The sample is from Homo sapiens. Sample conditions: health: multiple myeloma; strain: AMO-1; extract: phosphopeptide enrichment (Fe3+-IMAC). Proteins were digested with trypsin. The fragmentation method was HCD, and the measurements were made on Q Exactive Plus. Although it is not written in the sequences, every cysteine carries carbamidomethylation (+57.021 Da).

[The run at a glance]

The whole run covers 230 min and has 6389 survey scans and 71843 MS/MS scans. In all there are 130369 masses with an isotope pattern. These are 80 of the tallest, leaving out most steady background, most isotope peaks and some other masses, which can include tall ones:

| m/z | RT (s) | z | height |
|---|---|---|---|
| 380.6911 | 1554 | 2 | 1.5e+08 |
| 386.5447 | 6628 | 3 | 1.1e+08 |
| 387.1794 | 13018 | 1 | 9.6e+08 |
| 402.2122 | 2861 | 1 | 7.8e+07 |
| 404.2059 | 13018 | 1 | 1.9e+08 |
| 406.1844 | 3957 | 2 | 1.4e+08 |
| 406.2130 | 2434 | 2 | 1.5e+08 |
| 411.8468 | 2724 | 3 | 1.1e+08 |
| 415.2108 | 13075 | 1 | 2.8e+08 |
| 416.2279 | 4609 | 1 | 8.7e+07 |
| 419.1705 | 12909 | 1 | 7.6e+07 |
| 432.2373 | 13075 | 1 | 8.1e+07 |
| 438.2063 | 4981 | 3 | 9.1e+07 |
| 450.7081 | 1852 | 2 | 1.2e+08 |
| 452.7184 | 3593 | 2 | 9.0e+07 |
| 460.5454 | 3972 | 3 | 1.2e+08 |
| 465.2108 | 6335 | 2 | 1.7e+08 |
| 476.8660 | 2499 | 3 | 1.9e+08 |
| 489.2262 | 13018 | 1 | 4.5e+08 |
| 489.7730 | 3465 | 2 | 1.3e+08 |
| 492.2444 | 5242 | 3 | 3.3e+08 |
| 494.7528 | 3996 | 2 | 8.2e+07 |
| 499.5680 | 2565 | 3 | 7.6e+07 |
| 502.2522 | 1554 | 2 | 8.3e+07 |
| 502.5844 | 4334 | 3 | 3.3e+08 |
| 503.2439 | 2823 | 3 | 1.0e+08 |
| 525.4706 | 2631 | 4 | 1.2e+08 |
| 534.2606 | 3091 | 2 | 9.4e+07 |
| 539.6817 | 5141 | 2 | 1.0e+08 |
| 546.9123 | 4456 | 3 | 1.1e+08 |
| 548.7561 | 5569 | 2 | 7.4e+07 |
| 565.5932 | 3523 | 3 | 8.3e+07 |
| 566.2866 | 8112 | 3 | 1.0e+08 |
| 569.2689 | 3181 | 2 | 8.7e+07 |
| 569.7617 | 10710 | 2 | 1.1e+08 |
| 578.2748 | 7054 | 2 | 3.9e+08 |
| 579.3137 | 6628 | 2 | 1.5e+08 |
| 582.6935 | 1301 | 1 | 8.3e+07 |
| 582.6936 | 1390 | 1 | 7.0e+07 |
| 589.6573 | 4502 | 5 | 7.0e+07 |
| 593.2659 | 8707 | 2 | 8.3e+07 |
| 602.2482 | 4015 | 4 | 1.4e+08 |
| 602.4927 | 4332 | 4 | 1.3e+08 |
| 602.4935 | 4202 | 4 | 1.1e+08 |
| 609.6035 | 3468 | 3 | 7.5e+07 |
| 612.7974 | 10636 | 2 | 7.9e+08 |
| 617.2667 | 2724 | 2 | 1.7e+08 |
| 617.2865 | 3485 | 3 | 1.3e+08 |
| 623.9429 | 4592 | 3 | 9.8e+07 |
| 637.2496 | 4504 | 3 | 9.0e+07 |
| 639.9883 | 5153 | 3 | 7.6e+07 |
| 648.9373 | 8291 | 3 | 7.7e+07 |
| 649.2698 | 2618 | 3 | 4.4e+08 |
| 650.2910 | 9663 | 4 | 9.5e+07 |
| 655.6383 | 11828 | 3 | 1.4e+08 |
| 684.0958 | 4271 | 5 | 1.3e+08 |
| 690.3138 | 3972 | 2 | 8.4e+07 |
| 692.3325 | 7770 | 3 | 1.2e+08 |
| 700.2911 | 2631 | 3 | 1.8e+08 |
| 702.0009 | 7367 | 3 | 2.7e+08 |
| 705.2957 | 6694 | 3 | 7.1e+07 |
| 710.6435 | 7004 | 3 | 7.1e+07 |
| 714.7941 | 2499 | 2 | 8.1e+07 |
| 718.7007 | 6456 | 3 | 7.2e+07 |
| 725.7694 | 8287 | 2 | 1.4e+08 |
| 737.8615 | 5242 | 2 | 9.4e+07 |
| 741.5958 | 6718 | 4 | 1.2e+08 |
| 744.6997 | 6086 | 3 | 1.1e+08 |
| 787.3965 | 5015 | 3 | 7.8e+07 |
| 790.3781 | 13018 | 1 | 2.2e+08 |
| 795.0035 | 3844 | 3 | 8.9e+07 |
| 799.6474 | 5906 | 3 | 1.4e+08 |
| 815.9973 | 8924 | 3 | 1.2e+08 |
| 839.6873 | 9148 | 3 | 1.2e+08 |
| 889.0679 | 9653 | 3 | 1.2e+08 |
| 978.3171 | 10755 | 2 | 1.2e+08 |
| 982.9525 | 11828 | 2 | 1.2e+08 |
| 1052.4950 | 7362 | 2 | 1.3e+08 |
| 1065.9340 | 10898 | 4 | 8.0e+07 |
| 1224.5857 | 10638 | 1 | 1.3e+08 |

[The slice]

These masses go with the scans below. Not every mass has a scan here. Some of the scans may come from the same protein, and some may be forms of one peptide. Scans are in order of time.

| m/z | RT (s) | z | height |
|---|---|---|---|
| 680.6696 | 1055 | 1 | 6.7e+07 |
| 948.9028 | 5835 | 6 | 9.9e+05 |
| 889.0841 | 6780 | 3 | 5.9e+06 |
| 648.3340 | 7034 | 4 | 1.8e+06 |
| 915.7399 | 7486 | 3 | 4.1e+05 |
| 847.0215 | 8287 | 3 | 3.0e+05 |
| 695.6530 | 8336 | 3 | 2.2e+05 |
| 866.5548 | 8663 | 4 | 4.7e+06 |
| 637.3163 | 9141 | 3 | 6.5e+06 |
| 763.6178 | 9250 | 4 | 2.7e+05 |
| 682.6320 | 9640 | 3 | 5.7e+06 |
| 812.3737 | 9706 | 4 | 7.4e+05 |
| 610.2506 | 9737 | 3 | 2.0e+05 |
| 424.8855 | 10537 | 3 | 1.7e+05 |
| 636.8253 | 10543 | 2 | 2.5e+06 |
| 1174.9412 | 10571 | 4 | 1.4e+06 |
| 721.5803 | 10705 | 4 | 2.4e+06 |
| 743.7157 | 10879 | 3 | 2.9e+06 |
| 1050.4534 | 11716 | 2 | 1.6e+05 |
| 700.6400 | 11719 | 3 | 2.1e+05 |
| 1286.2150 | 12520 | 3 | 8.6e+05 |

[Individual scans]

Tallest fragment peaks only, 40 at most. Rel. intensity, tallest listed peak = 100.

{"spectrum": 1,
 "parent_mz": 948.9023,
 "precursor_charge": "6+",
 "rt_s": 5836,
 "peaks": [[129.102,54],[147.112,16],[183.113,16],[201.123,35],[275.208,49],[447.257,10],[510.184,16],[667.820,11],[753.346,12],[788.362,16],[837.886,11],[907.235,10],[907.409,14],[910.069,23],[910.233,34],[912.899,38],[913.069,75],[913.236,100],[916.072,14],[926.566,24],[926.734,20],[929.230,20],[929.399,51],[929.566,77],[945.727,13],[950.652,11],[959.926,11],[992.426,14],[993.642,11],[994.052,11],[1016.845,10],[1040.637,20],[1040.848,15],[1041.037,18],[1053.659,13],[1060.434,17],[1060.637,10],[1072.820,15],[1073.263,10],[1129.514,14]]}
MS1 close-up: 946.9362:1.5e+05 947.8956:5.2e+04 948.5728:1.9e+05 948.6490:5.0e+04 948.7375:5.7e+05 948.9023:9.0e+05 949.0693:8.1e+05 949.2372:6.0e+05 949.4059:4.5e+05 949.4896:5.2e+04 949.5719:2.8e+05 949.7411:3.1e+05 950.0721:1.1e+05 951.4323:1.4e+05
Matches: no reliable match

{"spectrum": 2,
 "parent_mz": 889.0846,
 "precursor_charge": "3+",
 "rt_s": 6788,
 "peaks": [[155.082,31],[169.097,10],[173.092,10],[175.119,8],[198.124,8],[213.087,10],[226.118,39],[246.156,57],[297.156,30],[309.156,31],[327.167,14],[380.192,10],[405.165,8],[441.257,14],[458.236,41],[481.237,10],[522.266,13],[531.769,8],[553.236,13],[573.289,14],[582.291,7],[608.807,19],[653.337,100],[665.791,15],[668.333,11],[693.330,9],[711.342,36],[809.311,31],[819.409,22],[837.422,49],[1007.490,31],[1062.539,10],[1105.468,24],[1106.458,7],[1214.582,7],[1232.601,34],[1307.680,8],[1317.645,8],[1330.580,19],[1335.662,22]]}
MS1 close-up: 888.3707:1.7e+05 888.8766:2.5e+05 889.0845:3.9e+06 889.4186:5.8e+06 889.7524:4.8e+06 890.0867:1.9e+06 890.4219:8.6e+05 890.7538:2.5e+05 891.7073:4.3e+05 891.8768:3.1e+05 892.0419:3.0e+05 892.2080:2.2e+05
Matches:
#1 VRGGAPDPSPGATATPGAPAQPSS[Phospho]PDAR | 80%
#2 VRGGAPDPSPGATATPGAPAQPS[Phospho]SPDAR | 10%
Positional isomers that this scan does not fully resolve.
Annotation (best match): 155.082 -> internal PG | 169.097 -> internal AP | 173.092 -> internal AT | 175.119 -> y1 | 198.124 -> internal QP-CO | 213.087 -> internal PD | 226.118 -> internal QP | 246.156 -> y2 | 297.156 -> internal PAQ | 327.167 -> b7^2 | 405.165 -> y7^2 | 441.257 -> b5 | 458.236 -> y4 | 481.237 -> internal PAQPS | 522.266 -> internal PGAPAQ | 531.769 -> b12^2 | 553.236 -> y10^2 | 573.289 -> b13-H2O^2 | 582.291 -> b13^2 | 608.807 -> b14-H2O^2 | 653.337 -> b7 | 665.791 -> y13^2 | 668.333 -> b15^2 | 711.342 -> y7-H3PO4 | 809.311 -> y7 | 819.409 -> b9-H2O | 837.422 -> b9 | 1007.490 -> y10-H3PO4 | 1062.539 -> b12 | 1105.468 -> y10 | 1232.601 -> y13-H3PO4 | 1317.645 -> b15-H2O | 1330.580 -> y13 | 1335.662 -> b15

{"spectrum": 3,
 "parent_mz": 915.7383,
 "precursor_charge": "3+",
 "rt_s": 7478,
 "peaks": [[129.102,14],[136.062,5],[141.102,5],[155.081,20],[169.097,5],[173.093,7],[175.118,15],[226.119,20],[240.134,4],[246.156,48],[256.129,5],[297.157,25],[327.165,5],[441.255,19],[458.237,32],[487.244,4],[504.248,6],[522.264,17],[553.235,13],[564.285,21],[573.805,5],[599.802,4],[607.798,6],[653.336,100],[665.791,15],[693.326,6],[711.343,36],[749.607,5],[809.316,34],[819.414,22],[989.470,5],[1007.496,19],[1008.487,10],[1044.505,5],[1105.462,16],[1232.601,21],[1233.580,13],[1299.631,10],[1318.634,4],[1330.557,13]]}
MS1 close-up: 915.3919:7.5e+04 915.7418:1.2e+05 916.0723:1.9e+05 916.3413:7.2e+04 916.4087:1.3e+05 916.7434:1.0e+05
Matches:
#1 VRGGAPDPS[Phospho]PGATATPGAPAQPSS[Phospho]PDAR | 75%
#2 VRGGAPDPS[Phospho]PGATATPGAPAQPS[Phospho]SPDAR | 15%
Positional isomers that this scan does not fully resolve.
Annotation (best match): 141.102 -> internal AP-CO | 155.081 -> internal PG | 169.097 -> internal AP | 173.093 -> internal AT | 175.118 -> y1 | 226.119 -> internal QP | 240.134 -> internal APA | 246.156 -> y2 | 256.129 -> internal TPG | 297.157 -> internal PAQ | 327.165 -> internal PGAT | 441.255 -> b5 | 458.237 -> y4 | 487.244 -> b11-H3PO4^2 | 504.248 -> y10-H3PO4^2 | 522.264 -> internal PGAPAQ | 553.235 -> y10^2 | 653.336 -> b7 | 665.791 -> y13^2 | 711.343 -> y7-H3PO4 | 809.316 -> y7 | 819.414 -> b9-H3PO4 | 1007.496 -> y10-H3PO4 | 1105.462 -> y10 | 1232.601 -> y13-H3PO4

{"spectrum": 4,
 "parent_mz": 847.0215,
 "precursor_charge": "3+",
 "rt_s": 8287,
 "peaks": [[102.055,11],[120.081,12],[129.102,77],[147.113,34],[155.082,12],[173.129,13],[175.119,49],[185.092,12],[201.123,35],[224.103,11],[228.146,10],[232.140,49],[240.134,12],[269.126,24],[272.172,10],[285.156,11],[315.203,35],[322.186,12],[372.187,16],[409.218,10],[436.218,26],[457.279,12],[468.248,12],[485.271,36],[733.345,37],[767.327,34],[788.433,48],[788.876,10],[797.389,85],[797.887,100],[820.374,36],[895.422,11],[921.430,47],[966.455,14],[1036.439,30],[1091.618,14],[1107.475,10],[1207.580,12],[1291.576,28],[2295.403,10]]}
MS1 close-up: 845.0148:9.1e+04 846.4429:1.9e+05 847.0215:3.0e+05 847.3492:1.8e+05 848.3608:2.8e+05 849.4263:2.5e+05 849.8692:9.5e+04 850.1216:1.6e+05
Matches:
#1 RAS[Phospho]GLS[Phospho]TEGATGPSADTSGSELDGR | 20%
#2 RASGLS[Phospho]T[Phospho]EGATGPSADTSGSELDGR | 20%
#3 RASGLS[Phospho]TEGAT[Phospho]GPSADTSGSELDGR | 20%
#4 RAS[Phospho]GLST[Phospho]EGATGPSADTSGSELDGR | 10%
#5 another sequence or form | 30%
Positional isomers that this scan does not fully resolve.
Annotation (best match): 102.055 -> immonium E | 175.119 -> y1 | 228.146 -> b2 | 232.140 -> y2 | 733.345 -> y7 | 820.374 -> y8 | 921.430 -> y9 | 1291.576 -> y13

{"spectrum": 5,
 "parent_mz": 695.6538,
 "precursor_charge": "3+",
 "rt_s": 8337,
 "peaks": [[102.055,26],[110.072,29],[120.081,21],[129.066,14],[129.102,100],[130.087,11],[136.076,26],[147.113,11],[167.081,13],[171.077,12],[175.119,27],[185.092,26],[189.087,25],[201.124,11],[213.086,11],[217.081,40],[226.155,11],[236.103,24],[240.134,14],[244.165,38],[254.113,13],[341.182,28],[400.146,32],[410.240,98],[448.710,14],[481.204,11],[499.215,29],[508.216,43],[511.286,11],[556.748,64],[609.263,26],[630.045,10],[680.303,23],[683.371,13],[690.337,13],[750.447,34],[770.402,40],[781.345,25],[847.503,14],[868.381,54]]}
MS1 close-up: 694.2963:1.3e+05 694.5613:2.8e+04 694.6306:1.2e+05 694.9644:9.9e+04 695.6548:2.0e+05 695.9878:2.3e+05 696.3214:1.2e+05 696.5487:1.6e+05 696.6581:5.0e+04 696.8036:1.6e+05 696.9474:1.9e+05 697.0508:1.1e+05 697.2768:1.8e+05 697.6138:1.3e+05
Matches:
#1 TDNSVASSPSSAISTATPS[Phospho]PK | 90%
Annotation: 129.102 -> y1-H2O | 130.087 -> y1-NH3 | 147.113 -> y1 | 167.081 -> internal SP-H2O | 185.092 -> internal SP | 189.087 -> a2 | 201.124 -> internal IS | 217.081 -> b2 | 226.155 -> y2-H2O | 244.165 -> y2 | 400.146 -> b4-H2O | 410.240 -> y4-H3PO4 | 499.215 -> b5-H2O | 508.216 -> y4 | 511.286 -> y5-H3PO4 | 609.263 -> y5 | 680.303 -> y6 | 683.371 -> y7-H3PO4 | 770.402 -> y8-H3PO4 | 781.345 -> y7 | 868.381 -> y8

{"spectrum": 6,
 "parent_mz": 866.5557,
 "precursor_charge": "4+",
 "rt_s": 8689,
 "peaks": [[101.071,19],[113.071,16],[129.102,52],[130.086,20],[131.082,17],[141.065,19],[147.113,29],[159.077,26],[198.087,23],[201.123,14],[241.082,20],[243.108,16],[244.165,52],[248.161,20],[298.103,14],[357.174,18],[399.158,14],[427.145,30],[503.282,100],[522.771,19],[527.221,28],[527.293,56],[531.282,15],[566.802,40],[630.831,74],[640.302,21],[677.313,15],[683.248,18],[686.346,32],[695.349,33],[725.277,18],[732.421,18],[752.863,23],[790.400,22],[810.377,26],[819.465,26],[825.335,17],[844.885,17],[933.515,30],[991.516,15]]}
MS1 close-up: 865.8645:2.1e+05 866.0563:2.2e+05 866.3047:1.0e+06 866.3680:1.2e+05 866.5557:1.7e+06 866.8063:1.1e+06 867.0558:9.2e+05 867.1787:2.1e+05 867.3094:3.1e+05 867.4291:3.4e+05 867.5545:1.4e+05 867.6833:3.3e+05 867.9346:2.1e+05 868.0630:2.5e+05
Matches: unassigned

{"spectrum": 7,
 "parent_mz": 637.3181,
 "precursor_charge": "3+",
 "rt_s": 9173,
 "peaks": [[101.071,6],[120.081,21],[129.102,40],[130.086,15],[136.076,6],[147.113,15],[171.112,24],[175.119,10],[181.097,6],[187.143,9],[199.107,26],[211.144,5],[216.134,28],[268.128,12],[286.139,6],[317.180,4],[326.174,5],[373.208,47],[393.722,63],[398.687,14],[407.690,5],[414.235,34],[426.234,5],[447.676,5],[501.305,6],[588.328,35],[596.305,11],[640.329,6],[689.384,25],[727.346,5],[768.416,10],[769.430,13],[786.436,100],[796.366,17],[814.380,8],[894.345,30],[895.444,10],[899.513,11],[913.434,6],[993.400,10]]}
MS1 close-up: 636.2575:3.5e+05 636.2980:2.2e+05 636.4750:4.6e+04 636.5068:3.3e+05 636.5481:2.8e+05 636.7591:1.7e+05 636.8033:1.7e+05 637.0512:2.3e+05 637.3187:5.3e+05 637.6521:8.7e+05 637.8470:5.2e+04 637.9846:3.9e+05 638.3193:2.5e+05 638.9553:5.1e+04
Matches:
#1 TPLSQS[Phospho]MSVLPTSKPEK | 40%
#2 TPLS[Phospho]QSMSVLPTSKPEK | 25%
#3 T[Phospho]PLSQSMSVLPTSKPEK | 20%
#4 TPLSQSMS[Phospho]VLPTSKPEK | 10%
Positional isomers that this scan does not fully resolve.
Annotation (best match): 101.071 -> immonium Q | 129.102 -> y1-H2O | 130.086 -> y1-NH3 | 147.113 -> y1 | 171.112 -> a2 | 181.097 -> b2-H2O | 199.107 -> b2 | 211.144 -> internal PL | 216.134 -> internal SK | 268.128 -> internal PTS-H2O | 286.139 -> internal PTS | 317.180 -> internal TSK | 373.208 -> y3 | 393.722 -> y7^2 | 414.235 -> internal PTSK | 426.234 -> internal PLSQ | 501.305 -> y4 | 588.328 -> y5 | 596.305 -> b6-H3PO4 | 640.329 -> internal PTSKPE | 689.384 -> y6 | 727.346 -> b7-H3PO4 | 768.416 -> y7-H2O | 786.436 -> y7 | 814.380 -> b8-H3PO4 | 894.345 -> b8-H2O | 899.513 -> y8

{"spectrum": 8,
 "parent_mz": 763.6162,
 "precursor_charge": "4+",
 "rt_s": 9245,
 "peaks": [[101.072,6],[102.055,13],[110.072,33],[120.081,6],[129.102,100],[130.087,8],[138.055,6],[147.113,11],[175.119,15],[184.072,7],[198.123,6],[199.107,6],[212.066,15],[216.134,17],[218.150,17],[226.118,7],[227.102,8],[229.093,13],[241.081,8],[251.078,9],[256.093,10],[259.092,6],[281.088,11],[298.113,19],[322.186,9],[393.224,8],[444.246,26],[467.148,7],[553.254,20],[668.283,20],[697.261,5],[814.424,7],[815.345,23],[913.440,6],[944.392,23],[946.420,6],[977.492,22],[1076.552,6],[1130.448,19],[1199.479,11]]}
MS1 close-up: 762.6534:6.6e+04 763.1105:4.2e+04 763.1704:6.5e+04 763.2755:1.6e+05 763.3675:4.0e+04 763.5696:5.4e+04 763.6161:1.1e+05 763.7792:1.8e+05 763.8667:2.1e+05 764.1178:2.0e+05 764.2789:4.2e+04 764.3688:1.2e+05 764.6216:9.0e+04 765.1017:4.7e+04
Matches:
#1 SKNDVLS[Phospho]RSNVCINGNHVYLEQPEAK | 35%
#2 SKNDVLSRS[Phospho]NVCINGNHVYLEQPEAK | 35%
#3 S[Phospho]KNDVLSRSNVCINGNHVYLEQPEAK | 20%
Positional isomers that this scan does not fully resolve.
Annotation (best match): 101.072 -> immonium Q | 102.055 -> immonium E | 110.072 -> immonium H | 129.102 -> y1-H2O | 130.087 -> y1-NH3 | 147.113 -> y1 | 198.123 -> b2-H2O | 199.107 -> b2-NH3 | 216.134 -> b2 | 218.150 -> y2 | 444.246 -> y4 | 814.424 -> y7 | 977.492 -> y8 | 1076.552 -> y9

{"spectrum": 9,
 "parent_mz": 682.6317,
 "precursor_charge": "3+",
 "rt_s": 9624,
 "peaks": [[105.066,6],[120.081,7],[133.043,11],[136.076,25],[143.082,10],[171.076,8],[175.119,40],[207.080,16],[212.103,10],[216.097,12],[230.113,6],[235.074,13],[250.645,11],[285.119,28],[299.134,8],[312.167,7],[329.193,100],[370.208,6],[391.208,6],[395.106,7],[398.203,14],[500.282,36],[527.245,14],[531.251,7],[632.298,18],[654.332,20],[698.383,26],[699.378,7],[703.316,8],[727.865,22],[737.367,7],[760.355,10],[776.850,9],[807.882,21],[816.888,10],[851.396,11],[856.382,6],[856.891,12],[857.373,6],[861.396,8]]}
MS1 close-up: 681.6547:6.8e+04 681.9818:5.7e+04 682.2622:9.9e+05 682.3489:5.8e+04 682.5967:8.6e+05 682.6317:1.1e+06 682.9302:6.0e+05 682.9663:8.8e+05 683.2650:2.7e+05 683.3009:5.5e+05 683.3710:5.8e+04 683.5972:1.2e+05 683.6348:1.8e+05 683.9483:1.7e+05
Matches:
#1 SQS[Phospho]LPNSLDYTQTSDPGR | 50%
#2 SQSLPNS[Phospho]LDYTQTSDPGR | 20%
#3 SQSLPNSLDY[Phospho]TQTSDPGR | 15%
#4 S[Phospho]QSLPNSLDYTQTSDPGR | 5%
Positional isomers that this scan does not fully resolve.
Annotation (best match): 136.076 -> immonium Y | 175.119 -> y1 | 212.103 -> internal PN | 216.097 -> b2 | 230.113 -> internal TQ | 285.119 -> b3-H3PO4 | 299.134 -> internal PNS | 312.167 -> y3-NH3 | 329.193 -> y3 | 398.203 -> b4-H3PO4 | 527.245 -> internal PNSLD | 531.251 -> y5 | 632.298 -> y6 | 760.355 -> y7

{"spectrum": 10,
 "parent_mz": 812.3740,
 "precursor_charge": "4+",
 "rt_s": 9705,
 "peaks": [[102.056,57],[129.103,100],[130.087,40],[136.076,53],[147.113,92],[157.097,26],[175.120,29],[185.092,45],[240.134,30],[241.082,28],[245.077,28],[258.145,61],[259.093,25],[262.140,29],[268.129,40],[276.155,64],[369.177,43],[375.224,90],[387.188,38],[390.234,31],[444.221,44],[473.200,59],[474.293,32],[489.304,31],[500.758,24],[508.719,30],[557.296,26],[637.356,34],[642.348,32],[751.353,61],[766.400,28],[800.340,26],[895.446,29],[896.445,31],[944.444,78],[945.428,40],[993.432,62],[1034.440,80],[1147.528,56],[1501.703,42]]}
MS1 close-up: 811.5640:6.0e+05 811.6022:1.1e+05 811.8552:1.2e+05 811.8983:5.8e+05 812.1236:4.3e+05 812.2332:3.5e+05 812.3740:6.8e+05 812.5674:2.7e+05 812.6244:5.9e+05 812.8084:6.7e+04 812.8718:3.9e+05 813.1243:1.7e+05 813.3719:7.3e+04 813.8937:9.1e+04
Matches:
#1 NKDSGSDTASAIIPSTTPS[Phospho]VDSDDESVVKDK isolated at M+1 | 35%
#2 NKDSGSDTASAIIPSTTPSVDSDDES[Phospho]VVKDK isolated at M+1 | 30%
#3 NKDSGSDTASAIIPSTTPSVDS[Phospho]DDESVVKDK isolated at M+1 | 25%
Positional isomers that this scan does not fully resolve.
Annotation (best match): 102.056 -> immonium E | 129.103 -> y1-H2O | 130.087 -> y1-NH3 | 147.113 -> y1 | 157.097 -> internal PS-CO | 185.092 -> internal PS | 245.077 -> internal DE | 262.140 -> y2 | 387.188 -> internal PSTT | 390.234 -> y3 | 473.200 -> b10-H2O^2 | 489.304 -> y4 | 508.719 -> b11-H2O^2 | 751.353 -> y14-H3PO4^2 | 800.340 -> y14^2 | 944.444 -> y18-H3PO4^2 | 993.432 -> y18^2 | 1034.440 -> b11 | 1147.528 -> b12 | 1501.703 -> y14-H3PO4

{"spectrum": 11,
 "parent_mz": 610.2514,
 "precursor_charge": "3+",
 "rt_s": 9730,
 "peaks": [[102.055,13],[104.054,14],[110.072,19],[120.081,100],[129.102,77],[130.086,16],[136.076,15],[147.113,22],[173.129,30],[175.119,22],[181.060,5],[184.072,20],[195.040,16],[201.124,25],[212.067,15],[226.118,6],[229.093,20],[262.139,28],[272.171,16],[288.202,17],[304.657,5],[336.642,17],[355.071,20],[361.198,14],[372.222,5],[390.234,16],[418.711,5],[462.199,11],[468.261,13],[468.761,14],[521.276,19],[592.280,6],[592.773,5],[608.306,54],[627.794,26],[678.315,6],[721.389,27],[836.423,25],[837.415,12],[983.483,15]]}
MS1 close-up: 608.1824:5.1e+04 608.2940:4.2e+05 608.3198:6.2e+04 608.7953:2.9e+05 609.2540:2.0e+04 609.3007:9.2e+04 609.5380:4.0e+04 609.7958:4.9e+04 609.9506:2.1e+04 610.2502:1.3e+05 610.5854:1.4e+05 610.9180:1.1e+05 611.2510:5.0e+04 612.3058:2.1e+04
Matches:
#1 NNM[Oxidation]TAS[Phospho]MFDLSMKDK | 98%
Annotation: 104.054 -> immonium M | 120.081 -> immonium F | 129.102 -> y1-H2O | 130.086 -> y1-NH3 | 147.113 -> y1 | 173.129 -> internal LS-CO | 201.124 -> internal LS | 212.067 -> b2-NH3 | 229.093 -> b2 | 262.139 -> y2 | 304.657 -> y5^2 | 361.198 -> y6^2 | 372.222 -> y3-H2O | 390.234 -> y3 | 418.711 -> y7^2 | 462.199 -> internal SMKD | 521.276 -> y4 | 592.280 -> y10-H3PO4^2 | 608.306 -> y5 | 627.794 -> y11-H3PO4^2 | 678.315 -> y12-H3PO4^2 | 721.389 -> y6 | 836.423 -> y7 | 983.483 -> y8

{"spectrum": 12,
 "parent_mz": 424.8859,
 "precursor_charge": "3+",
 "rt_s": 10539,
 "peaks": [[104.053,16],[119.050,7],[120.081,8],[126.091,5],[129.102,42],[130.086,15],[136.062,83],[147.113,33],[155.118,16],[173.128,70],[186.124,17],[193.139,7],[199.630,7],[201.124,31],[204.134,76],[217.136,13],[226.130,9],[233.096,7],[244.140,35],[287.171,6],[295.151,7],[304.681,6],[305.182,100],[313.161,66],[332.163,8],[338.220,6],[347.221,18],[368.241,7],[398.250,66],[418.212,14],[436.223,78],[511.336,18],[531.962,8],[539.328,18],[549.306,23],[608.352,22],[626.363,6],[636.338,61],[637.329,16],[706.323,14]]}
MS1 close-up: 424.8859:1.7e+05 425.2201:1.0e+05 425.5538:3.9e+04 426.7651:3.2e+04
Matches:
#1 RSS[Phospho]LLSLMTGK | 90%
#2 RS[Phospho]SLLSLMTGK | 10%
Positional isomers that this scan does not fully resolve.
Annotation (best match): 104.053 -> immonium M | 129.102 -> y1-H2O | 130.086 -> y1-NH3 | 147.113 -> y1 | 173.128 -> internal LS-CO | 186.124 -> y2-H2O | 201.124 -> internal LS | 204.134 -> y2 | 226.130 -> b2-H2O | 233.096 -> internal MT | 244.140 -> b2 | 287.171 -> y3-H2O | 305.182 -> y3 | 313.161 -> b3-H3PO4 | 332.163 -> internal SLM | 418.212 -> y4-H2O | 436.223 -> y4 | 539.328 -> b5-H3PO4 | 549.306 -> y5 | 626.363 -> b6-H3PO4 | 636.338 -> y6 | 706.323 -> b6-H2O

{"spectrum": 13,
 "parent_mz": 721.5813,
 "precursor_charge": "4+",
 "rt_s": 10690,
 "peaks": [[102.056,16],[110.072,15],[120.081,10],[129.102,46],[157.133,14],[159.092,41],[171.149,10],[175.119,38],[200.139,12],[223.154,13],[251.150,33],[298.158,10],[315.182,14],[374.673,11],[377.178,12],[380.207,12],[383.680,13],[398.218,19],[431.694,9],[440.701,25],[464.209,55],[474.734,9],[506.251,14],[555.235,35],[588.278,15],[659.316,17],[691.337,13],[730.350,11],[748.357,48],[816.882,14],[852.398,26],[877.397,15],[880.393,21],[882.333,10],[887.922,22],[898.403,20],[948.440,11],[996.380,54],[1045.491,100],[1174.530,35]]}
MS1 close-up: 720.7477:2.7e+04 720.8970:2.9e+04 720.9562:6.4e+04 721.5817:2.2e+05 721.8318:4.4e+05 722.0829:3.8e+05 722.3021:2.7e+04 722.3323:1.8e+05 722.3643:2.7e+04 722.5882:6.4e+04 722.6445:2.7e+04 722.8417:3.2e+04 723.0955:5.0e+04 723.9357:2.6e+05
Matches:
#1 HLFS[Phospho]STENLAAGSWKEPAEGGGLSSDR | 40%
#2 HLFSS[Phospho]TENLAAGSWKEPAEGGGLSSDR | 40%
#3 HLFSST[Phospho]ENLAAGSWKEPAEGGGLSSDR | 15%
Positional isomers that this scan does not fully resolve.
Annotation (best match): 102.056 -> immonium E | 110.072 -> immonium H | 120.081 -> immonium F | 159.092 -> immonium W | 175.119 -> y1 | 223.154 -> a2 | 251.150 -> b2 | 315.182 -> internal WK | 377.178 -> y3 | 380.207 -> b3-H2O | 398.218 -> b3 | 464.209 -> y4 | 506.251 -> b9-H3PO4^2 | 555.235 -> b9^2 | 691.337 -> y7 | 730.350 -> y8-H2O | 748.357 -> y8 | 816.882 -> y16^2 | 852.398 -> y17^2 | 877.397 -> y9 | 882.333 -> b7 | 887.922 -> y18^2 | 898.403 -> b8-H3PO4 | 948.440 -> y10 | 996.380 -> b8 | 1045.491 -> y11 | 1174.530 -> y12

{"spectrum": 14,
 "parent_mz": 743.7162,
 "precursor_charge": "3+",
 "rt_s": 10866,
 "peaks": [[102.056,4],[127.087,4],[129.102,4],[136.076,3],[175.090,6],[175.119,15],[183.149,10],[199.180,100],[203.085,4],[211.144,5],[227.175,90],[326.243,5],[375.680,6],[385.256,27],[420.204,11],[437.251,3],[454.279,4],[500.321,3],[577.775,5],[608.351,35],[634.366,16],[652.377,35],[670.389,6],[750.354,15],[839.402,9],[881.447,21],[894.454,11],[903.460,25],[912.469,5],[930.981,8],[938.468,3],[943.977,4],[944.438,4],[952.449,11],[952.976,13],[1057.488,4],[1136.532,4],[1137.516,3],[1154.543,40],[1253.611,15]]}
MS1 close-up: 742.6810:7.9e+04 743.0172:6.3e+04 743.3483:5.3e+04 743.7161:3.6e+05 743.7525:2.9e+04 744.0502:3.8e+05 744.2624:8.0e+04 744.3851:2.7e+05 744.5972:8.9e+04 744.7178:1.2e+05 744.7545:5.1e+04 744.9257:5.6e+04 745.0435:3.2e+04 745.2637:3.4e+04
Matches:
#1 IIVPLNN[Deamidated]RENISDPTS[Phospho]PLR | 35%
#2 IIVPLNNREN[Deamidated]ISDPTS[Phospho]PLR | 30%
#3 IIVPLN[Deamidated]NRENISDPTS[Phospho]PLR | 10%
#4 another sequence or form | 25%
Annotation (best match): 102.056 -> immonium E | 175.119 -> y1 | 183.149 -> internal PL-CO | 199.180 -> a2 | 211.144 -> internal PL | 227.175 -> b2 | 326.243 -> b3 | 375.680 -> y6^2 | 385.256 -> y3 | 454.279 -> y4-H3PO4 | 652.377 -> y6-H3PO4 | 750.354 -> y6 | 903.460 -> y16-H3PO4^2 | 952.449 -> y16^2

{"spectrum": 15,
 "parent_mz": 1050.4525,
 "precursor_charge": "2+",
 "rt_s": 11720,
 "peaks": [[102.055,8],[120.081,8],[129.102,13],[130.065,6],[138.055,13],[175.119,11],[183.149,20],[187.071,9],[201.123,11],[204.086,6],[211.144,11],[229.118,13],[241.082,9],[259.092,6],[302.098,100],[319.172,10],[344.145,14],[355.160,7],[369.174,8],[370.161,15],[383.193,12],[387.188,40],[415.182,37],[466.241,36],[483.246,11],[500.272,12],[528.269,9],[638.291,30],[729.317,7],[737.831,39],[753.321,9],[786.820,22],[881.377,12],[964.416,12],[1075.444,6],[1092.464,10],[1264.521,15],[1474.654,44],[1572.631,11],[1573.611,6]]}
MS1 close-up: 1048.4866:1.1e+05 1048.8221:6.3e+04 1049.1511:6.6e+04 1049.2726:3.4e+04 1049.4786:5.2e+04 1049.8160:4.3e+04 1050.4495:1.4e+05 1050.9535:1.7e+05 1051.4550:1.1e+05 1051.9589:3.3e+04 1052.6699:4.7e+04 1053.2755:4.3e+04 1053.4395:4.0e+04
Matches:
#1 ADDLLPLGDQT[Phospho]QDGDFGSR | 99%
Annotation: 120.081 -> immonium F | 175.119 -> y1 | 183.149 -> internal LP-CO | 187.071 -> b2 | 201.123 -> internal DL-CO | 211.144 -> internal LP | 229.118 -> internal DL | 302.098 -> b3 | 319.172 -> y3 | 344.145 -> internal DDL | 383.193 -> internal PLGD | 387.188 -> a4 | 415.182 -> b4 | 466.241 -> y4 | 500.272 -> a5 | 528.269 -> b5 | 638.291 -> y6 | 737.831 -> y14-H3PO4^2 | 753.321 -> y7 | 786.820 -> y14^2 | 881.377 -> y8 | 964.416 -> y9-H3PO4 | 1092.464 -> y10-H3PO4 | 1264.521 -> y12-H3PO4 | 1474.654 -> y14-H3PO4 | 1572.631 -> y14

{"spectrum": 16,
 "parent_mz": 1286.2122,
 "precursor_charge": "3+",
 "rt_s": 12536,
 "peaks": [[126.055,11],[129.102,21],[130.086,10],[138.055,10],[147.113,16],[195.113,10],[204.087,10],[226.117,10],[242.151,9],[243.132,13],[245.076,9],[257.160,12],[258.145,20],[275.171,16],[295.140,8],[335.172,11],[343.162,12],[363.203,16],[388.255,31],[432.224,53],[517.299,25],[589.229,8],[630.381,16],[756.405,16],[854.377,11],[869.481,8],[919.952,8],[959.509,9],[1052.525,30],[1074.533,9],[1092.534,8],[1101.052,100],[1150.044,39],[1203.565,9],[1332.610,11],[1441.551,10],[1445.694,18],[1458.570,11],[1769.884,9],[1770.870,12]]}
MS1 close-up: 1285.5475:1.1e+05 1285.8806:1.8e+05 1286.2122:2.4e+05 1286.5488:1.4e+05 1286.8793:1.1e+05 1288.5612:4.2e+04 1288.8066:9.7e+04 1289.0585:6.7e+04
Matches:
#1 VENMDIS[Phospho]DEEEGGAPPP[Oxidation]GS[Phospho]PQVLEEDEAELELQK | 40%
#2 VENM[Oxidation]DIS[Phospho]DEEEGGAPPPGS[Phospho]PQVLEEDEAELELQK | 40%
#3 another sequence or form | 20%
Positional isomers that this scan does not fully resolve.
Annotation (best match): 129.102 -> y1-H2O | 130.086 -> y1-NH3 | 147.113 -> y1 | 226.117 -> internal GAP | 257.160 -> y2-H2O | 258.145 -> y2-NH3 | 275.171 -> y2 | 343.162 -> b3 | 388.255 -> y3 | 517.299 -> y4 | 589.229 -> b5 | 630.381 -> y5 | 919.952 -> y16-H3PO4^2 | 959.509 -> y8 | 1074.533 -> y9 | 1203.565 -> y10 | 1332.610 -> y11 | 1445.694 -> y12 | 1458.570 -> b14-H3PO4 | 1769.884 -> y15

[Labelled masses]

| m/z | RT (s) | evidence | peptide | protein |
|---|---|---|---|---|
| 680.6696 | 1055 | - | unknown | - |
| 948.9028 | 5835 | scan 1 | unknown | - |
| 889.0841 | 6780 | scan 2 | VRGGAPDPSPGATATPGAPAQPSS[Phospho]PDAR (site uncertain) | ZBTB7A |
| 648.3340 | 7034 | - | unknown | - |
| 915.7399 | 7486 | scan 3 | VRGGAPDPS[Phospho]PGATATPGAPAQPSS[Phospho]PDAR (site uncertain) | ZBTB7A |
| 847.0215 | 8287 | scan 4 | RAS[Phospho]GLS[Phospho]TEGATGPSADTSGSELDGR (only a guess) | NET1, if the peptide is right |
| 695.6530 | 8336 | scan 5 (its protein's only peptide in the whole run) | TDNSVASSPSSAISTATPS[Phospho]PK | KDM6A (rests on one peptide) |
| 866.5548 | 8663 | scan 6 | unknown | - |
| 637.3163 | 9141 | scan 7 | TPLSQS[Phospho]MSVLPTSKPEK (site uncertain) | RAB11FIP1 |
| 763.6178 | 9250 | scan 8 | SKNDVLS[Phospho]RSNVCINGNHVYLEQPEAK (site uncertain) | RAB11FIP1 |
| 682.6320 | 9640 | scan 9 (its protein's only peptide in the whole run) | SQS[Phospho]LPNSLDYTQTSDPGR (site uncertain) | RMDN3 (rests on one peptide) |
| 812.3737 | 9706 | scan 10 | NKDSGSDTASAIIPSTTPS[Phospho]VDSDDESVVKDK isolated at M+1 (site uncertain) | RAB11FIP1 |
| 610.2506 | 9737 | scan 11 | NNM[Oxidation]TAS[Phospho]MFDLSMKDK | RAB11FIP1 (or a close relative) |
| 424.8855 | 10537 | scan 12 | RSS[Phospho]LLSLMTGK (site uncertain) | RAB11FIP1 |
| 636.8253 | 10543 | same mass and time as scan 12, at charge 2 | RSS[Phospho]LLSLMTGK (site uncertain) | RAB11FIP1 |
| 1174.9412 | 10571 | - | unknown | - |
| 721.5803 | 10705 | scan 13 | HLFS[Phospho]STENLAAGSWKEPAEGGGLSSDR (site uncertain) | RAB11FIP1 |
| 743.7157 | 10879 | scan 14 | IIVPLNN[Deamidated]RENISDPTS[Phospho]PLR (only a guess) | JCHAIN, if the peptide is right |
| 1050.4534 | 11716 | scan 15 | ADDLLPLGDQT[Phospho]QDGDFGSR | SART1 |
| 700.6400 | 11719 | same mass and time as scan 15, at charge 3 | ADDLLPLGDQT[Phospho]QDGDFGSR | SART1 |
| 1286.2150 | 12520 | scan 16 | VENMDIS[Phospho]DEEEGGAPPP[Oxidation]GS[Phospho]PQVLEEDEAELELQK (site uncertain) | SART1 |

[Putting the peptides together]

- Scans 7, 8, 10, 11, 12 and 13: 6 peptides of Rab11 family-interacting protein 1 (RAB11FIP1, Q6WKZ4). These scans cover residues 151-165, 181-211, 229-245, 307-332, 353-379 and 433-443 of its 1283 residues. 1 of the peptides could also come from a close relative.
- Scans 15 and 16: 2 peptides of U4/U6.U5 tri-snRNP-associated protein 1 (SART1, O43290). These scans cover residues 420-438 and 468-501 of its 800 residues.